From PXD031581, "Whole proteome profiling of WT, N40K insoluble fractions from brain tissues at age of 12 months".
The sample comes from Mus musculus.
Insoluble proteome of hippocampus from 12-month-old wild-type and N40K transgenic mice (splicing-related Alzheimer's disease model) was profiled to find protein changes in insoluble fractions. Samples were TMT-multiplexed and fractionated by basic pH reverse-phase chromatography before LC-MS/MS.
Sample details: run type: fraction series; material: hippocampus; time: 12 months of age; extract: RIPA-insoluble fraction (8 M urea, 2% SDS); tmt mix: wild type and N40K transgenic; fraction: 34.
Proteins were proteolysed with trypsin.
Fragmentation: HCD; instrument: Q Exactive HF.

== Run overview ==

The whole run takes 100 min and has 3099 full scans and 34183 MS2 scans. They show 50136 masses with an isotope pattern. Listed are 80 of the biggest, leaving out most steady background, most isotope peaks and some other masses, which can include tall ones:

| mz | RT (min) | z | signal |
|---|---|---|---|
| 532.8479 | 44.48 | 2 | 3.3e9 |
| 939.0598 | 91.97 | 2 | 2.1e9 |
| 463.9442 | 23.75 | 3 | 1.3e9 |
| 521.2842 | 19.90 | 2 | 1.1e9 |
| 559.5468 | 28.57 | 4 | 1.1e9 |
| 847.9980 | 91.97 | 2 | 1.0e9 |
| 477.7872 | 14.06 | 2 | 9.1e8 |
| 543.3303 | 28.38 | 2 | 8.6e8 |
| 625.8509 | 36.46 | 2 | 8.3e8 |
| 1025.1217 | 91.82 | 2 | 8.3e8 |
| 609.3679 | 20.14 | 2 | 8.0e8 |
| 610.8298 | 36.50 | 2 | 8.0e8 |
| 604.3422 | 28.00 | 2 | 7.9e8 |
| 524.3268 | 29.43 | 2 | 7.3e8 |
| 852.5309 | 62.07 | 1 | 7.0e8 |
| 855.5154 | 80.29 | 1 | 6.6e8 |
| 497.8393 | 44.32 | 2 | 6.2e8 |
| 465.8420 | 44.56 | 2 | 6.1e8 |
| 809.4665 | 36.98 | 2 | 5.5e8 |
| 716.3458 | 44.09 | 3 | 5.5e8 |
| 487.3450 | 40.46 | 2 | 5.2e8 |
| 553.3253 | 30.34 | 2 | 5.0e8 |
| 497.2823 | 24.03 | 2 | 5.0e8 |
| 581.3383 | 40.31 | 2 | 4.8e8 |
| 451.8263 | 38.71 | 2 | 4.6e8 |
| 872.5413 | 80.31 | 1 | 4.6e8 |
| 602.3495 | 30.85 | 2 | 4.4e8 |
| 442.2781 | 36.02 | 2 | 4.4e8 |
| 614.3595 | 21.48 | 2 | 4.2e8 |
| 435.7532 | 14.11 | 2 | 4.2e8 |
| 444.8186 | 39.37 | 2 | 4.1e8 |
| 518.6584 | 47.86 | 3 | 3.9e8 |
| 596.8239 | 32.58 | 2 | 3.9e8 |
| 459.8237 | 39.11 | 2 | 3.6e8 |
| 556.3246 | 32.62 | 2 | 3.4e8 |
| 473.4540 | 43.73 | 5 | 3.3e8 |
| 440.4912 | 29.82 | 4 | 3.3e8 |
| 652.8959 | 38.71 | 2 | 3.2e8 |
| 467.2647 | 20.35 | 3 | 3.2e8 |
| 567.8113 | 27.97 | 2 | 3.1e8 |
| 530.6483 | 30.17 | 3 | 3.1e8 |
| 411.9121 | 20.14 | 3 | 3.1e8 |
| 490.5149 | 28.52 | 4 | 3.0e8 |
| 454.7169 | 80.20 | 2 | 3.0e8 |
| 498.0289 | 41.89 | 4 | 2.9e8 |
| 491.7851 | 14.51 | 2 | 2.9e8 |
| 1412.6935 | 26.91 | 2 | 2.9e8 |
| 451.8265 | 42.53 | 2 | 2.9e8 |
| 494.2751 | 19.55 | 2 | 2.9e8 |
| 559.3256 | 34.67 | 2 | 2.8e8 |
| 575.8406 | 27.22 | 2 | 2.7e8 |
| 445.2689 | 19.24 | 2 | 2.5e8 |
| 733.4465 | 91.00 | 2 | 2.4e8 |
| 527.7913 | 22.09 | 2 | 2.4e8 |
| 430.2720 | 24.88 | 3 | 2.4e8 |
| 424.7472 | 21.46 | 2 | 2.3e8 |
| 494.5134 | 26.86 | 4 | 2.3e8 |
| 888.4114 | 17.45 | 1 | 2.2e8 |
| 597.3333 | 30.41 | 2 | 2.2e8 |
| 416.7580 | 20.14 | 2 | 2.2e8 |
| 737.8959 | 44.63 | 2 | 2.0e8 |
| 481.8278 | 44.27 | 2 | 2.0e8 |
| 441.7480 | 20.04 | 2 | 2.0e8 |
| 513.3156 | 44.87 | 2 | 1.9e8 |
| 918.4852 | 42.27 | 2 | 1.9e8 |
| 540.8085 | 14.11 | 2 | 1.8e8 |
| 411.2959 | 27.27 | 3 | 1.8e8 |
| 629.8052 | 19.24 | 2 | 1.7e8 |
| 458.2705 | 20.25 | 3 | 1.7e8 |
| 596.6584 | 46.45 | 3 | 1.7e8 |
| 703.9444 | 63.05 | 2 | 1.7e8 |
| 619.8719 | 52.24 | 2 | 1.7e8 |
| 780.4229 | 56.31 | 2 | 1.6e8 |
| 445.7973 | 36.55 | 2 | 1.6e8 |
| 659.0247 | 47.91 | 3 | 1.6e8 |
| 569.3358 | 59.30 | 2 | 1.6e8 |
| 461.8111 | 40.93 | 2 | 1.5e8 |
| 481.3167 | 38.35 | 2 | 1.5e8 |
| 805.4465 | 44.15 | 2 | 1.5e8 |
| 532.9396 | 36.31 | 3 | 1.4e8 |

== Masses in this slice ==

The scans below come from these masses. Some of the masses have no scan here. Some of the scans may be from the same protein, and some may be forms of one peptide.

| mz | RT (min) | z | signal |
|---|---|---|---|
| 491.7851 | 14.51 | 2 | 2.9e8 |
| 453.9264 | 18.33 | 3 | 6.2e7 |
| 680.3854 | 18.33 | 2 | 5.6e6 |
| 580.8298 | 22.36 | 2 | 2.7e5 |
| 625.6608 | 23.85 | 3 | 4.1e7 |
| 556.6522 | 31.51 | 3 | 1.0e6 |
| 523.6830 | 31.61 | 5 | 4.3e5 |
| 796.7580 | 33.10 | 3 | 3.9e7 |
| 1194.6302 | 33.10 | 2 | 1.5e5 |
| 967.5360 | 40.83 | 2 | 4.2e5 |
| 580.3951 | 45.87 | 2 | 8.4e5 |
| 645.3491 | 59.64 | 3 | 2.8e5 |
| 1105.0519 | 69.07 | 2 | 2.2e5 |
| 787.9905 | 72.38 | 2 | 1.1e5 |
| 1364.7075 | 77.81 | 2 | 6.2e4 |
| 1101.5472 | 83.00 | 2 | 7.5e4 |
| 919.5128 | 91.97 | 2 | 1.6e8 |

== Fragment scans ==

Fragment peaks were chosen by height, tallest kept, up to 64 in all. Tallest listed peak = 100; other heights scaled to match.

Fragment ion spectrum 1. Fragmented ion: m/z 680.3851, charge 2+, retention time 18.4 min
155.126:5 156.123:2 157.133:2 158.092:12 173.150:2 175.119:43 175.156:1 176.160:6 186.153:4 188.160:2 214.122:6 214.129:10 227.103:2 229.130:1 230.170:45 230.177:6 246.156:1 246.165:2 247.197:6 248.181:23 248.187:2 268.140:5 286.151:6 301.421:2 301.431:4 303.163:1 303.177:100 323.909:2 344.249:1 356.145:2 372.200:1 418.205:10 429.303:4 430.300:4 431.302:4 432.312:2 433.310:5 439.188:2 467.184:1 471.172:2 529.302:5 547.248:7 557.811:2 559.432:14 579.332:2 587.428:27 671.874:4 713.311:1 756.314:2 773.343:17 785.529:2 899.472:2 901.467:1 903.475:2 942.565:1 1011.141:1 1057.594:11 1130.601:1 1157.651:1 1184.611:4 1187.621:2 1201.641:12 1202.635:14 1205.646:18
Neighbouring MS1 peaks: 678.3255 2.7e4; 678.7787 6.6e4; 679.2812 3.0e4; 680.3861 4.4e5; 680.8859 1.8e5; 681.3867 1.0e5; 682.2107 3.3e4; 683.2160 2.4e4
Top candidate: (+229.16)-K(+229.16)PEEDGAR, probability 99%
What each peak is: 175.119 (y1) | 246.156 (y2) | 303.177 (y3) | 418.205 (y4) | 547.248 (y5) | 773.343 (y7) | 587.428 (b1) | 942.565 (b4) | 1057.594 (b5) | 529.302 (b5++) | 557.811 (b6++) | 158.092 (y1-NH3) | 229.130 (y2-NH3) | 286.151 (y3-NH3) | 756.314 (y7-NH3) | 559.432 (a1) | 785.529 (a3) | 671.874 (p-NH3++) | 227.103 (internal PE) | 356.145 (internal PEE) | 471.172 (internal PEED) | 230.170 (cleaved tag)

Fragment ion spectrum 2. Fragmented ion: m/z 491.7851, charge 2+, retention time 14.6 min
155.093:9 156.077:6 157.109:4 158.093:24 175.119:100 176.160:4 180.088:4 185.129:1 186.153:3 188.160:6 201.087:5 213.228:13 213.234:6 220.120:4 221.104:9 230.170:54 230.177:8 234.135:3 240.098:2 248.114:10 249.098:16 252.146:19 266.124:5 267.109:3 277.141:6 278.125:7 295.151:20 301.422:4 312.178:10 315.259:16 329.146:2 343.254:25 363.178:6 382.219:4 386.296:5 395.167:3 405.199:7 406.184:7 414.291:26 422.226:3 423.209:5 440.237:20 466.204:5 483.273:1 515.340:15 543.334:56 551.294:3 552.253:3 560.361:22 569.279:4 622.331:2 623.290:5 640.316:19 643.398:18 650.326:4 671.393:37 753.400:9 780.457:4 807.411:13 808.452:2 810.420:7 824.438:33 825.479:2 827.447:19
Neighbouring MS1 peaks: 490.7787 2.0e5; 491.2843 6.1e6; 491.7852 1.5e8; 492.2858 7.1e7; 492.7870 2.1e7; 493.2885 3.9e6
Top candidate: (+229.16)-LAEGAHR, probability 70% / (+229.16)-LEAGAHR, probability 5% / another sequence or form, probability 25%
The order of two neighbouring residues is in doubt.
What each peak is (first sequence): 175.119 (y1) | 312.178 (y2) | 440.237 (y4) | 569.279 (y5) | 640.316 (y6) | 343.254 (b1) | 414.291 (b2) | 543.334 (b3) | 671.393 (b5) | 808.452 (b6) | 157.109 (y1-H2O) | 158.093 (y1-NH3) | 295.151 (y2-NH3) | 422.226 (y4-H2O) | 423.209 (y4-NH3) | 552.253 (y5-NH3) | 623.290 (y6-NH3) | 315.259 (a1) | 386.296 (a2) | 515.340 (a3) | 643.398 (a5) | 780.457 (a6) | 483.273 (p-NH3++) | 201.087 (internal AE) | 266.124 (internal GAH) | 329.146 (internal AEGA) | 395.167 (internal EGAH) | 230.170 (cleaved tag)

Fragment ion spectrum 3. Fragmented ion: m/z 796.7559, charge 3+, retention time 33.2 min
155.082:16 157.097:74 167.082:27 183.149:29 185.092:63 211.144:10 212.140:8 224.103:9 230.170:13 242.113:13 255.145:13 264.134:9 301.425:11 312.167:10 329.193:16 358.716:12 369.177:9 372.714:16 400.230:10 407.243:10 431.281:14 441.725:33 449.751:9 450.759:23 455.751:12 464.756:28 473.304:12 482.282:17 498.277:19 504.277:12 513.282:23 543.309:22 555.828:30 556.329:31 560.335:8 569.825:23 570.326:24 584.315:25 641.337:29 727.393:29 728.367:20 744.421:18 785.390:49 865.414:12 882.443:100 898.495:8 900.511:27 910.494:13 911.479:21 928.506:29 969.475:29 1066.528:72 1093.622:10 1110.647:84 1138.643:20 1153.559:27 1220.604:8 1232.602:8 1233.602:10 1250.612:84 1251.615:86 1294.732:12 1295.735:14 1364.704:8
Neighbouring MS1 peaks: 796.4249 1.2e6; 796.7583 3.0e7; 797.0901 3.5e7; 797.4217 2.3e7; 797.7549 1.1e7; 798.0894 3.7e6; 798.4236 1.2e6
Top candidate: (+229.16)-SRSPSPSPLPSPSPGSGPSAGPR, probability 99%
What each peak is: 329.193 (y3) | 400.230 (y4) | 584.315 (y6) | 641.337 (y7) | 728.367 (y8) | 785.390 (y9) | 882.443 (y10) | 441.725 (y10++) | 969.475 (y11) | 1066.528 (y12) | 1153.559 (y13) | 1250.612 (y14) | 473.304 (b2) | 560.335 (b3) | 744.421 (b5) | 372.714 (b5++) | 928.506 (b7) | 464.756 (b7++) | 513.282 (b8++) | 1138.643 (b9) | 569.825 (b9++) | 255.145 (y2-NH3) | 312.167 (y3-NH3) | 865.414 (y10-NH3) | 1232.602 (y14-H2O) | 543.309 (b3-NH3) | 727.393 (b5-NH3) | 910.494 (b7-H2O) | 911.479 (b7-NH3) | 455.751 (b7-H2O++) | 504.277 (b8-H2O++) | 900.511 (a7) | 1110.647 (a9) | 155.082 (internal PG) | 157.097 (internal SP-CO) | 167.082 (internal SP-H2O) | 183.149 (internal PL-CO) | 185.092 (internal SP) | 211.144 (internal PL) | 224.103 (internal SPG-H2O) | 242.113 (internal SPG) | 369.177 (internal SPSP) | 230.170 (cleaved tag) | 570.326 (b9++ M+1) | 1233.602 (y14-H2O M+1) | 1251.615 (y14 M+1)

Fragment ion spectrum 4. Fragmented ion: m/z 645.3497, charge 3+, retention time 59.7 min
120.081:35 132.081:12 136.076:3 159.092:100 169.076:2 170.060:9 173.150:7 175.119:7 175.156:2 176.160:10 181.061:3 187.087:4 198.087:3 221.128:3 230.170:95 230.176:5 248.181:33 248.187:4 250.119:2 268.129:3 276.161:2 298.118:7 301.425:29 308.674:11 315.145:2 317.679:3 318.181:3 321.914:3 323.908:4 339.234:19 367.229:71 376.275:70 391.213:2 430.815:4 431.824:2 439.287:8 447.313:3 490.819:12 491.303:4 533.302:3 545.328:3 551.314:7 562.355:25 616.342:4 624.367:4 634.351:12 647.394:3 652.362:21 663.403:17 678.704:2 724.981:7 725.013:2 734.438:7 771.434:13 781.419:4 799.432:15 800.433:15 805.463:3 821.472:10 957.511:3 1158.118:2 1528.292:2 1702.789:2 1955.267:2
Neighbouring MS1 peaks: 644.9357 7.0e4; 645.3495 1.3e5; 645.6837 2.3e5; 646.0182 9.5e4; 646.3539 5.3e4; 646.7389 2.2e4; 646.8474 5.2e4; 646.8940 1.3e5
Top candidate: (+229.16)-HPSTFWQSATWK(+229.16), probability 99%
What each peak is: 376.275 (y1) | 562.355 (y2) | 663.403 (y3) | 734.438 (y4) | 821.472 (y5) | 367.229 (b1) | 551.314 (b3) | 276.161 (b3++) | 652.362 (b4) | 799.432 (b5) | 545.328 (y2-NH3) | 533.302 (b3-H2O) | 634.351 (b4-H2O) | 317.679 (b4-H2O++) | 781.419 (b5-H2O) | 391.213 (b5-H2O++) | 339.234 (a1) | 624.367 (a4) | 771.434 (a5) | 315.145 (internal WQ) | 120.081 (immonium F) | 159.092 (immonium W) | 230.170 (cleaved tag)

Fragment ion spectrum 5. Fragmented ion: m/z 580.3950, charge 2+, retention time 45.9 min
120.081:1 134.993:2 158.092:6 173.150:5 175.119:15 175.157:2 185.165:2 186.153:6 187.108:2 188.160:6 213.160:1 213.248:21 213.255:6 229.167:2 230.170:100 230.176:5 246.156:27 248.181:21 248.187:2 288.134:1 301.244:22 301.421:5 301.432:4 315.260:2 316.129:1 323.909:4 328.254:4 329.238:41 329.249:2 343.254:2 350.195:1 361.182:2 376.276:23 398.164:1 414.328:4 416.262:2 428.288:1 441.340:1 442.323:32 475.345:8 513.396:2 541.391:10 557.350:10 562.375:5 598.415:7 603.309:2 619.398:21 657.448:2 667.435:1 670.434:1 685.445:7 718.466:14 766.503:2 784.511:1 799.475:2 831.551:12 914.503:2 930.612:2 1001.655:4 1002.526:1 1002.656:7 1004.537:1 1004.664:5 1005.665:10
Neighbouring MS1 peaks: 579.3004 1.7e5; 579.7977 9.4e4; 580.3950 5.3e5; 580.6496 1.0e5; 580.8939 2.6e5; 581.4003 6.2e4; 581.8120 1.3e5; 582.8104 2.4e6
Top candidate: (+229.16)-VLVGSVK(+229.16), probability 85% / (+229.16)-VIVGSVK(+229.16), probability 10%
These differ only by I and L, which have the same mass.
What each peak is (first sequence): 376.276 (y1) | 475.345 (y2) | 562.375 (y3) | 619.398 (y4) | 718.466 (y5) | 831.551 (y6) | 329.238 (b1) | 442.323 (b2) | 541.391 (b3) | 598.415 (b4) | 685.445 (b5) | 784.511 (b6) | 667.435 (b5-H2O) | 766.503 (b6-H2O) | 301.244 (a1) | 414.328 (a2) | 513.396 (a3) | 657.448 (a5) | 185.165 (internal LV-CO) | 187.108 (internal SV) | 213.160 (internal LV) | 230.170 (cleaved tag)

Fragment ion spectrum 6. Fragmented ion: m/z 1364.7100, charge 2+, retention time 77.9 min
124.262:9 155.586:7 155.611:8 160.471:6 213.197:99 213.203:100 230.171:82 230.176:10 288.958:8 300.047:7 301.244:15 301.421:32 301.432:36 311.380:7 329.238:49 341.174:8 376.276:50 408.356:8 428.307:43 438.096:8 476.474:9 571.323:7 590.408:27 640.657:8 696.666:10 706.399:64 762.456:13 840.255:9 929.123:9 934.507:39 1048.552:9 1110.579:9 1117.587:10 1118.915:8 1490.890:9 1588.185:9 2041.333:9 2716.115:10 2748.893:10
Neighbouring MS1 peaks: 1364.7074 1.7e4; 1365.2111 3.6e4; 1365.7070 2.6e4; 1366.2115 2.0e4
Top candidate: (+229.16)-VVYDLDNPTYTTPEEGDTLK(+229.16), probability 90%
What each peak is: 376.276 (y1) | 590.408 (y3) | 762.456 (y5) | 1117.587 (y8) | 329.238 (b1) | 428.307 (b2) | 706.399 (b4) | 934.507 (b6) | 1048.552 (b7) | 301.244 (a1) | 230.171 (cleaved tag)

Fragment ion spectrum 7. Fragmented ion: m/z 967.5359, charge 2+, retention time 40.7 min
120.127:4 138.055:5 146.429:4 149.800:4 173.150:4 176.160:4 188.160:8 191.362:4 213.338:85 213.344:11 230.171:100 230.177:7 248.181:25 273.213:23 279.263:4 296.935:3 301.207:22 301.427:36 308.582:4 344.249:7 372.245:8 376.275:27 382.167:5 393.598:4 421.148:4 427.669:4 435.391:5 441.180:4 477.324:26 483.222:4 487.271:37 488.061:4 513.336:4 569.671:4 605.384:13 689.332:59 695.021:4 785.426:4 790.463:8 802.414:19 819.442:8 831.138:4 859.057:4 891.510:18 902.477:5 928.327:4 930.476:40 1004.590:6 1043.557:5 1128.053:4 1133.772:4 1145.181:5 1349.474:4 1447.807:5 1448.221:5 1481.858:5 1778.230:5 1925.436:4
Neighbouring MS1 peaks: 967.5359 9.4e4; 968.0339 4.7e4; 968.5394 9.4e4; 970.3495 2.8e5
Top candidate: (+229.16)-AADSDLQITNAQTK(+229.16), probability 99%
What each peak is: 376.275 (y1) | 477.324 (y2) | 605.384 (y3) | 790.463 (y5) | 891.510 (y6) | 1004.590 (y7) | 1447.807 (y11) | 301.207 (b1) | 372.245 (b2) | 487.271 (b3) | 689.332 (b5) | 802.414 (b6) | 930.476 (b7) | 1043.557 (b8) | 273.213 (a1) | 344.249 (a2) | 902.477 (a7) | 230.171 (cleaved tag)

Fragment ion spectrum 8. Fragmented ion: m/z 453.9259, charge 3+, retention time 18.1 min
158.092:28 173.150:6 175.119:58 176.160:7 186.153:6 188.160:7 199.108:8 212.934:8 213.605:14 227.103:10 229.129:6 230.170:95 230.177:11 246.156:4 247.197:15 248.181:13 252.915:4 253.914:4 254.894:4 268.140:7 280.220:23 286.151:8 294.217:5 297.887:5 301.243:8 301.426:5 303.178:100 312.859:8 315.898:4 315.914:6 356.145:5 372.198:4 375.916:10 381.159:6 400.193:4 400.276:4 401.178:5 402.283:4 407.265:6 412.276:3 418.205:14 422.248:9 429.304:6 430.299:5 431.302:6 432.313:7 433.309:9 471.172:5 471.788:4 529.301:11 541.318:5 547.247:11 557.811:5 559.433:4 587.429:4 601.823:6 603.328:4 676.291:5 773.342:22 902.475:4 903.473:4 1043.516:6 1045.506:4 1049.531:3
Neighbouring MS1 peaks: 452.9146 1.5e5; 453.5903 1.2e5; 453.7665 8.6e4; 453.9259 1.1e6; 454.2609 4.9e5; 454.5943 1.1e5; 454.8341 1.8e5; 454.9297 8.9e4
Same neutral mass as scan 1, at another charge and at about the same time. Shared peaks include scan 1's b5++, b6++, y1, y2, y3, y4, y5 and y7.
Top candidate: (+229.16)-K(+229.16)PEEDGAR, probability 99%
What each peak is: 175.119 (y1) | 246.156 (y2) | 303.178 (y3) | 418.205 (y4) | 547.247 (y5) | 676.291 (y6) | 773.342 (y7) | 587.429 (b1) | 294.217 (b1++) | 407.265 (b3++) | 471.788 (b4++) | 529.301 (b5++) | 557.811 (b6++) | 158.092 (y1-NH3) | 229.129 (y2-NH3) | 286.151 (y3-NH3) | 400.193 (y4-H2O) | 401.178 (y4-NH3) | 559.433 (a1) | 199.108 (internal PE-CO) | 227.103 (internal PE) | 356.145 (internal PEE) | 471.172 (internal PEED) | 230.170 (cleaved tag)

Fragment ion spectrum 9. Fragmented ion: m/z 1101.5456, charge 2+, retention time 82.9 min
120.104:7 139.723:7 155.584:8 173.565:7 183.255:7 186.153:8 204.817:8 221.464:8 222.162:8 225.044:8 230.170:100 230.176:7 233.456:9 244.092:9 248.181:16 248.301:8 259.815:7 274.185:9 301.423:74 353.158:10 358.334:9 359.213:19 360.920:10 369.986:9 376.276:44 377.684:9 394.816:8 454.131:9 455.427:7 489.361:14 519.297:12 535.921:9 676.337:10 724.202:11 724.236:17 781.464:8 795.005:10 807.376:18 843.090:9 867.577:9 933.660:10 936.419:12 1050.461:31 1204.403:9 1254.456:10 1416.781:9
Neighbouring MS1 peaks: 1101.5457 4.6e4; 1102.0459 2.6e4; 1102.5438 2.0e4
Top candidate: (+229.16)-ESTEMENAWNEYLK(+229.16), probability 99%
What each peak is: 376.276 (y1) | 489.361 (y2) | 781.464 (y4) | 359.213 (b1) | 676.337 (b4) | 807.376 (b5) | 936.419 (b6) | 1050.461 (b7) | 519.297 (a3) | 230.170 (cleaved tag)

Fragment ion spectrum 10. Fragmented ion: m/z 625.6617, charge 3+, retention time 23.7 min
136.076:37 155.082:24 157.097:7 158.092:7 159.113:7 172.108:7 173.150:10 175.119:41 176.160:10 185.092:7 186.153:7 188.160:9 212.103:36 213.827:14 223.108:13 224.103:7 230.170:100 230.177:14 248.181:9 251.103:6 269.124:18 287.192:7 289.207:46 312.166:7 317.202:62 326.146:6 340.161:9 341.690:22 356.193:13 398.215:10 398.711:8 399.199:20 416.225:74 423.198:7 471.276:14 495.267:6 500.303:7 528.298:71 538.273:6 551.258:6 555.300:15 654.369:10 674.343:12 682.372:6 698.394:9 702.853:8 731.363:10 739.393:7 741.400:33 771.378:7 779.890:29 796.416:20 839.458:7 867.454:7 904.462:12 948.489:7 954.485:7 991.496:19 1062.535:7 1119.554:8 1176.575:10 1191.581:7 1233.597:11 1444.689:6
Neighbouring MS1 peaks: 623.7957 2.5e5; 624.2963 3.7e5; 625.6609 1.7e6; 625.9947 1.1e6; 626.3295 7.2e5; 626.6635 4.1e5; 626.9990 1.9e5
Top candidate: (+229.16)-SPGGPGGGASYSVRPSGR, probability 99%
What each peak is: 175.119 (y1) | 416.225 (y4) | 674.343 (y14++) | 702.853 (y15++) | 731.363 (y16++) | 779.890 (y17++) | 317.202 (b1) | 471.276 (b3) | 528.298 (b4) | 682.372 (b6) | 739.393 (b7) | 796.416 (b8) | 867.454 (b9) | 954.485 (b10) | 158.092 (y1-NH3) | 398.215 (y4-H2O) | 399.199 (y4-NH3) | 555.300 (y5-NH3) | 654.369 (y6-NH3) | 741.400 (y7-NH3) | 904.462 (y8-NH3) | 991.496 (y9-NH3) | 1062.535 (y10-NH3) | 1119.554 (y11-NH3) | 1176.575 (y12-NH3) | 1233.597 (y13-NH3) | 1444.689 (y16-NH3) | 771.378 (y17-NH3++) | 289.207 (a1) | 500.303 (a4) | 839.458 (a9) | 155.082 (internal PG) | 157.097 (internal PS-CO) | 185.092 (internal PS) | 212.103 (internal PGG) | 223.108 (internal SY-CO) | 251.103 (internal SY) | 269.124 (internal GGPG) | 340.161 (internal PGGGA) | 423.198 (internal PGGPGG) | 136.076 (immonium Y) | 230.170 (cleaved tag)

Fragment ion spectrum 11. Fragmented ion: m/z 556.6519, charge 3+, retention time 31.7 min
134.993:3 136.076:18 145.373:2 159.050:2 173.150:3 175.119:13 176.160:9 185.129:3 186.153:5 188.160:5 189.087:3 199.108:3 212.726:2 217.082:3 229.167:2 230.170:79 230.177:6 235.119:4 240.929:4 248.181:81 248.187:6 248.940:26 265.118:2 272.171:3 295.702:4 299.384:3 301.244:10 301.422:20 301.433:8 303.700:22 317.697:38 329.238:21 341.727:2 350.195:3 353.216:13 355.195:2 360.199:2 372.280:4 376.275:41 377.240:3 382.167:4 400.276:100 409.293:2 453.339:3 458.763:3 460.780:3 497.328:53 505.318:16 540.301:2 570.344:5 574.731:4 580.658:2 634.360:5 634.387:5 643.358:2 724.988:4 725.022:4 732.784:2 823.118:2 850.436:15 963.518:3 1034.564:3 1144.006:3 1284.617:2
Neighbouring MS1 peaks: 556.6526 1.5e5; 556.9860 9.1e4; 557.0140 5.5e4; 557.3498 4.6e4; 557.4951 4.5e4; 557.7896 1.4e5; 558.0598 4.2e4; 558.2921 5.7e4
Top candidate: (+229.16)-VAPHALSEEEK(+229.16), probability 99%
What each peak is: 376.275 (y1) | 505.318 (y2) | 634.360 (y3) | 850.436 (y5) | 963.518 (y6) | 329.238 (b1) | 400.276 (b2) | 497.328 (b3) | 634.387 (b4) | 317.697 (b4++) | 353.216 (b5++) | 301.244 (a1) | 372.280 (a2) | 185.129 (internal AL) | 189.087 (internal SE-CO) | 217.082 (internal SE) | 235.119 (internal PH) | 230.170 (cleaved tag)

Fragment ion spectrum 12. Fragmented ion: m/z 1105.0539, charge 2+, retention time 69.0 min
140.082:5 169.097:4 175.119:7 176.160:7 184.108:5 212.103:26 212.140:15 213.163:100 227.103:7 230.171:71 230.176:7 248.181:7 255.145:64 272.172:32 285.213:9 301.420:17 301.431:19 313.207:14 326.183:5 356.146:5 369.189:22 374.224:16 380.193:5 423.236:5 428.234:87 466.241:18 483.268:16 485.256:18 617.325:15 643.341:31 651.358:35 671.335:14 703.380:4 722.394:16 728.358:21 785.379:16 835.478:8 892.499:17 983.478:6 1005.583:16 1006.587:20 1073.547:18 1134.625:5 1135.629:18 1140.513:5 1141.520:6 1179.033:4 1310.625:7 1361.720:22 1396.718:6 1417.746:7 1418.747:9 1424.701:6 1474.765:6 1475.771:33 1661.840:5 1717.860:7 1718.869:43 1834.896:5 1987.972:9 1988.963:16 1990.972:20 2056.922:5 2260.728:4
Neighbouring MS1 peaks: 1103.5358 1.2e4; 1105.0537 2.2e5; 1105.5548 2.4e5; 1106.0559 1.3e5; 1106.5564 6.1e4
Top candidate: (+229.16)-M(+15.99)DGWGGPEELGLAPAPNPR, probability 99%
What each peak is: 175.119 (y1) | 272.172 (y2) | 483.268 (y4) | 651.358 (y6) | 722.394 (y7) | 835.478 (y8) | 892.499 (y9) | 1005.583 (y10) | 1134.625 (y11) | 1417.746 (y14) | 1474.765 (y15) | 1717.860 (y17) | 255.145 (y2-NH3) | 369.189 (y3-NH3) | 466.241 (y4-NH3) | 428.234 (b2-CH4SO) | 485.256 (b3-CH4SO) | 671.335 (b4-CH4SO) | 728.358 (b5-CH4SO) | 785.379 (b6-CH4SO) | 1140.513 (b9-CH4SO) | 1310.625 (b11-CH4SO) | 212.103 (internal GGP) | 356.146 (internal PEE) | 380.193 (internal PAPN) | 230.171 (cleaved tag) | 1006.587 (y10 M+1) | 1141.520 (b9-CH4SO M+1) | 1418.747 (y14 M+1)

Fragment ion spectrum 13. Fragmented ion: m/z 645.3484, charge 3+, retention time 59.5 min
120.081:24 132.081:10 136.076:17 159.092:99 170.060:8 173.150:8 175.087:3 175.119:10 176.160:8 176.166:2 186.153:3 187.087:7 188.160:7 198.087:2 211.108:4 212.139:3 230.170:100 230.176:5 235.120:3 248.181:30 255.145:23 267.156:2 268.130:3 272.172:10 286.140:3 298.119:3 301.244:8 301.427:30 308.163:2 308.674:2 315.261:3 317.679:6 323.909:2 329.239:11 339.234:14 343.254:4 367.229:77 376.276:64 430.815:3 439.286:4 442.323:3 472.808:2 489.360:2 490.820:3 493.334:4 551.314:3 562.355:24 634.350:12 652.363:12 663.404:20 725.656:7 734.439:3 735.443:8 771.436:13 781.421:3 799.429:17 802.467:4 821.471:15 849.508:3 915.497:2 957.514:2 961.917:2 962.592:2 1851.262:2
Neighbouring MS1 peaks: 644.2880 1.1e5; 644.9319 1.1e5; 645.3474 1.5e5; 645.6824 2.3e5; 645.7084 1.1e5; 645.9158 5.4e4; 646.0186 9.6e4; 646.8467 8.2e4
The same precursor as scan 4 and at about the same time. Recurring here: that scan's b3, b4, b5, y1, y2, y3, y4 and y5.
Top candidate: (+229.16)-HPSTFWQSATWK(+229.16), probability 99%
What each peak is: 376.276 (y1) | 562.355 (y2) | 663.404 (y3) | 734.439 (y4) | 821.471 (y5) | 367.229 (b1) | 551.314 (b3) | 652.363 (b4) | 799.429 (b5) | 267.156 (b3-H2O++) | 634.350 (b4-H2O) | 317.679 (b4-H2O++) | 781.421 (b5-H2O) | 339.234 (a1) | 771.436 (a5) | 268.130 (internal PST-H2O) | 286.140 (internal PST) | 120.081 (immonium F) | 159.092 (immonium W) | 230.170 (cleaved tag)

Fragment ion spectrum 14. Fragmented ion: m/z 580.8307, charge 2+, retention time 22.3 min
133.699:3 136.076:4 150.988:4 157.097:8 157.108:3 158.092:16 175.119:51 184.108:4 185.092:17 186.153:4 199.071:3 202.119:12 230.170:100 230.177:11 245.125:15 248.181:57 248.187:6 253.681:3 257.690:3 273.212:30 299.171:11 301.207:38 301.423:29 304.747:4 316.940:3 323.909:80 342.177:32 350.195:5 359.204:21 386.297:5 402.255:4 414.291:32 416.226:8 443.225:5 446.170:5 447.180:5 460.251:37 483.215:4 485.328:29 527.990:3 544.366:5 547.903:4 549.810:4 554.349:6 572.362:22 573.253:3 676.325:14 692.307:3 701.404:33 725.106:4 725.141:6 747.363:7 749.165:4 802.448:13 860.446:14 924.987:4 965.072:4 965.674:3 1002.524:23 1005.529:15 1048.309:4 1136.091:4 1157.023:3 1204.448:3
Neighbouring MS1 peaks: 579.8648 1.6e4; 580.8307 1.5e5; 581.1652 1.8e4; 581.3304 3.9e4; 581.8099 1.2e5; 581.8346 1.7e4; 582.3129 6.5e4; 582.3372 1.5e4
Top candidate: (+229.16)-ALASQ(+0.98)TPSR, probability 99%
What each peak is: 175.119 (y1) | 359.204 (y3) | 460.251 (y4) | 676.325 (y6) | 747.363 (y7) | 860.446 (y8) | 301.207 (b1) | 414.291 (b2) | 485.328 (b3) | 572.362 (b4) | 701.404 (b5) | 802.448 (b6) | 157.108 (y1-H2O) | 158.092 (y1-NH3) | 245.125 (y2-NH3) | 342.177 (y3-NH3) | 443.225 (y4-NH3) | 554.349 (b4-H2O) | 273.212 (a1) | 386.297 (a2) | 544.366 (a4) | 157.097 (internal PS-CO) | 185.092 (internal PS) | 230.170 (cleaved tag)

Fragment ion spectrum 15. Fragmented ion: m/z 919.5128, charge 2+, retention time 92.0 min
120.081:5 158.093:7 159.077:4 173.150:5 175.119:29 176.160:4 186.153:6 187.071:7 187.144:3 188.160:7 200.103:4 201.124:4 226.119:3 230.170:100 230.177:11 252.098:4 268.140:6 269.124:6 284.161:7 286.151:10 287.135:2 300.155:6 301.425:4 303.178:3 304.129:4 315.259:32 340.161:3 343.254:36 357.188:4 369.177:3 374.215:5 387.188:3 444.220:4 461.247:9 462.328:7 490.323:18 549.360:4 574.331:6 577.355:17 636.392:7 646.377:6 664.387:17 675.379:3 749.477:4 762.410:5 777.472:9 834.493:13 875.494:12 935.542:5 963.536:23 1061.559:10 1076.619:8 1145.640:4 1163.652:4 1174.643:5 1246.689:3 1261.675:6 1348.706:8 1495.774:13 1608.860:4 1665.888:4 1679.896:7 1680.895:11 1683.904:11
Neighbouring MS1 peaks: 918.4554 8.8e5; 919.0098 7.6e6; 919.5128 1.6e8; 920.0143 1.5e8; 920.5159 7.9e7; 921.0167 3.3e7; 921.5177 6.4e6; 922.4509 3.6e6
Top candidate: (+229.16)-LFSSLGELSTISAQR, probability 99%
What each peak is: 175.119 (y1) | 303.178 (y2) | 374.215 (y3) | 461.247 (y4) | 574.331 (y5) | 675.379 (y6) | 762.410 (y7) | 875.494 (y8) | 1061.559 (y10) | 1174.643 (y11) | 1261.675 (y12) | 1348.706 (y13) | 1495.774 (y14) | 343.254 (b1) | 490.323 (b2) | 577.355 (b3) | 664.387 (b4) | 777.472 (b5) | 834.493 (b6) | 963.536 (b7) | 1076.619 (b8) | 1163.652 (b9) | 158.093 (y1-NH3) | 286.151 (y2-NH3) | 357.188 (y3-NH3) | 444.220 (y4-NH3) | 646.377 (b4-H2O) | 1145.640 (b9-H2O) | 1246.689 (b10-H2O) | 315.259 (a1) | 462.328 (a2) | 549.360 (a3) | 636.392 (a4) | 749.477 (a5) | 935.542 (a7) | 159.077 (internal SA) | 187.071 (internal GE) | 200.103 (internal AQ) | 201.124 (internal SL) | 269.124 (internal SAQ-H2O) | 287.135 (internal SAQ) | 300.155 (internal LGE) | 387.188 (internal SLGE) | 120.081 (immonium F) | 230.170 (cleaved tag)

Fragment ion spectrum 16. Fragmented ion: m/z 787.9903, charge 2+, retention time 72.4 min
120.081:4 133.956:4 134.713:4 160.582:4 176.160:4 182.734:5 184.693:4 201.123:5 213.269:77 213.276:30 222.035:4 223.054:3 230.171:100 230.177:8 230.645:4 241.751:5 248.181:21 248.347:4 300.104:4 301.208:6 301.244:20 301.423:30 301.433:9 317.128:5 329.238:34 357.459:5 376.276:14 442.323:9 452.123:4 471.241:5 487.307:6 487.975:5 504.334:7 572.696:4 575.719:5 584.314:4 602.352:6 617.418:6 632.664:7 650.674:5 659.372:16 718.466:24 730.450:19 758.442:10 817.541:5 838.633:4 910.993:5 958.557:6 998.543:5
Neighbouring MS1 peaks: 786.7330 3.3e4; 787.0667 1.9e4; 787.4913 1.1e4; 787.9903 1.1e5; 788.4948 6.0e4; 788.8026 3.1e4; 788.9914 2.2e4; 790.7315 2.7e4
Top candidate: (+229.16)-VLC(+57.02)GVVTIQK(+229.16), probability 99%
What each peak is: 376.276 (y1) | 504.334 (y2) | 617.418 (y3) | 718.466 (y4) | 817.541 (y5) | 329.238 (b1) | 442.323 (b2) | 602.352 (b3) | 659.372 (b4) | 758.442 (b5) | 958.557 (b7) | 301.244 (a1) | 730.450 (a5) | 317.128 (internal C(+57.02)GV) | 230.171 (cleaved tag)

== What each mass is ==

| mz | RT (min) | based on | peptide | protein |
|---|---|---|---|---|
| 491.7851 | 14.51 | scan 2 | (+229.16)-LAEGAHR (uncertain) | - |
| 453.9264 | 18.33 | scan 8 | (+229.16)-K(+229.16)PEEDGAR | Shank3 |
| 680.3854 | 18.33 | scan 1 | (+229.16)-K(+229.16)PEEDGAR | Shank3 |
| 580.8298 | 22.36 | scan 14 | (+229.16)-ALASQ(+0.98)TPSR | Shank3 |
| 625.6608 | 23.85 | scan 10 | (+229.16)-SPGGPGGGASYSVRPSGR | Shank3 |
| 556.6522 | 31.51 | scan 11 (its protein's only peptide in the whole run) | (+229.16)-VAPHALSEEEK(+229.16) | Ipo11 (rests on one peptide) |
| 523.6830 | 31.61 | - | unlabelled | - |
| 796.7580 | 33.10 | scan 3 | (+229.16)-SRSPSPSPLPSPSPGSGPSAGPR | Shank3 |
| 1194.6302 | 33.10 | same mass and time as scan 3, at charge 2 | (+229.16)-SRSPSPSPLPSPSPGSGPSAGPR | Shank3 |
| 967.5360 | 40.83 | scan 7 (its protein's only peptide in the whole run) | (+229.16)-AADSDLQITNAQTK(+229.16) | Rbbp6 (rests on one peptide) |
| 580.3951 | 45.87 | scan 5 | (+229.16)-VLVGSVK(+229.16) | Plekha7 (or a close relative) |
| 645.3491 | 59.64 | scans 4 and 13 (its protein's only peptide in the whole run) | (+229.16)-HPSTFWQSATWK(+229.16) | Ntng1 (rests on one peptide) |
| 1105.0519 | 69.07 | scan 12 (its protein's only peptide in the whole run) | (+229.16)-M(+15.99)DGWGGPEELGLAPAPNPR | Shisa7 (or a close relative) (rests on one peptide) |
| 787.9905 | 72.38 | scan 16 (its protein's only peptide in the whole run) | (+229.16)-VLC(+57.02)GVVTIQK(+229.16) | Myo10 (rests on one peptide) |
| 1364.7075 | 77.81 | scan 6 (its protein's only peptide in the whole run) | (+229.16)-VVYDLDNPTYTTPEEGDTLK(+229.16) | Agtpbp1 (rests on one peptide) |
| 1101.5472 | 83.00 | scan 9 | (+229.16)-ESTEMENAWNEYLK(+229.16) | Plekha7 |
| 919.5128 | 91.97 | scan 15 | (+229.16)-LFSSLGELSTISAQR | Shank3 |

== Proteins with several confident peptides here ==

- Scans 1, 3, 8, 10, 14 and 15: 5 peptides of SH3 and multiple ankyrin repeat domains protein 3 (Shank3, Q4ACU6). These scans cover residues 666-673, 1119-1127, 1536-1568 and 1634-1656 of its 1730 residues.
- Scans 5 and 9: 2 peptides of Pleckstrin homology domain-containing family A member 7 (Plekha7, Q3UIL6). These scans cover residues 764-777 and 828-834 of its 1118 residues. 1 of the peptides could also come from a close relative.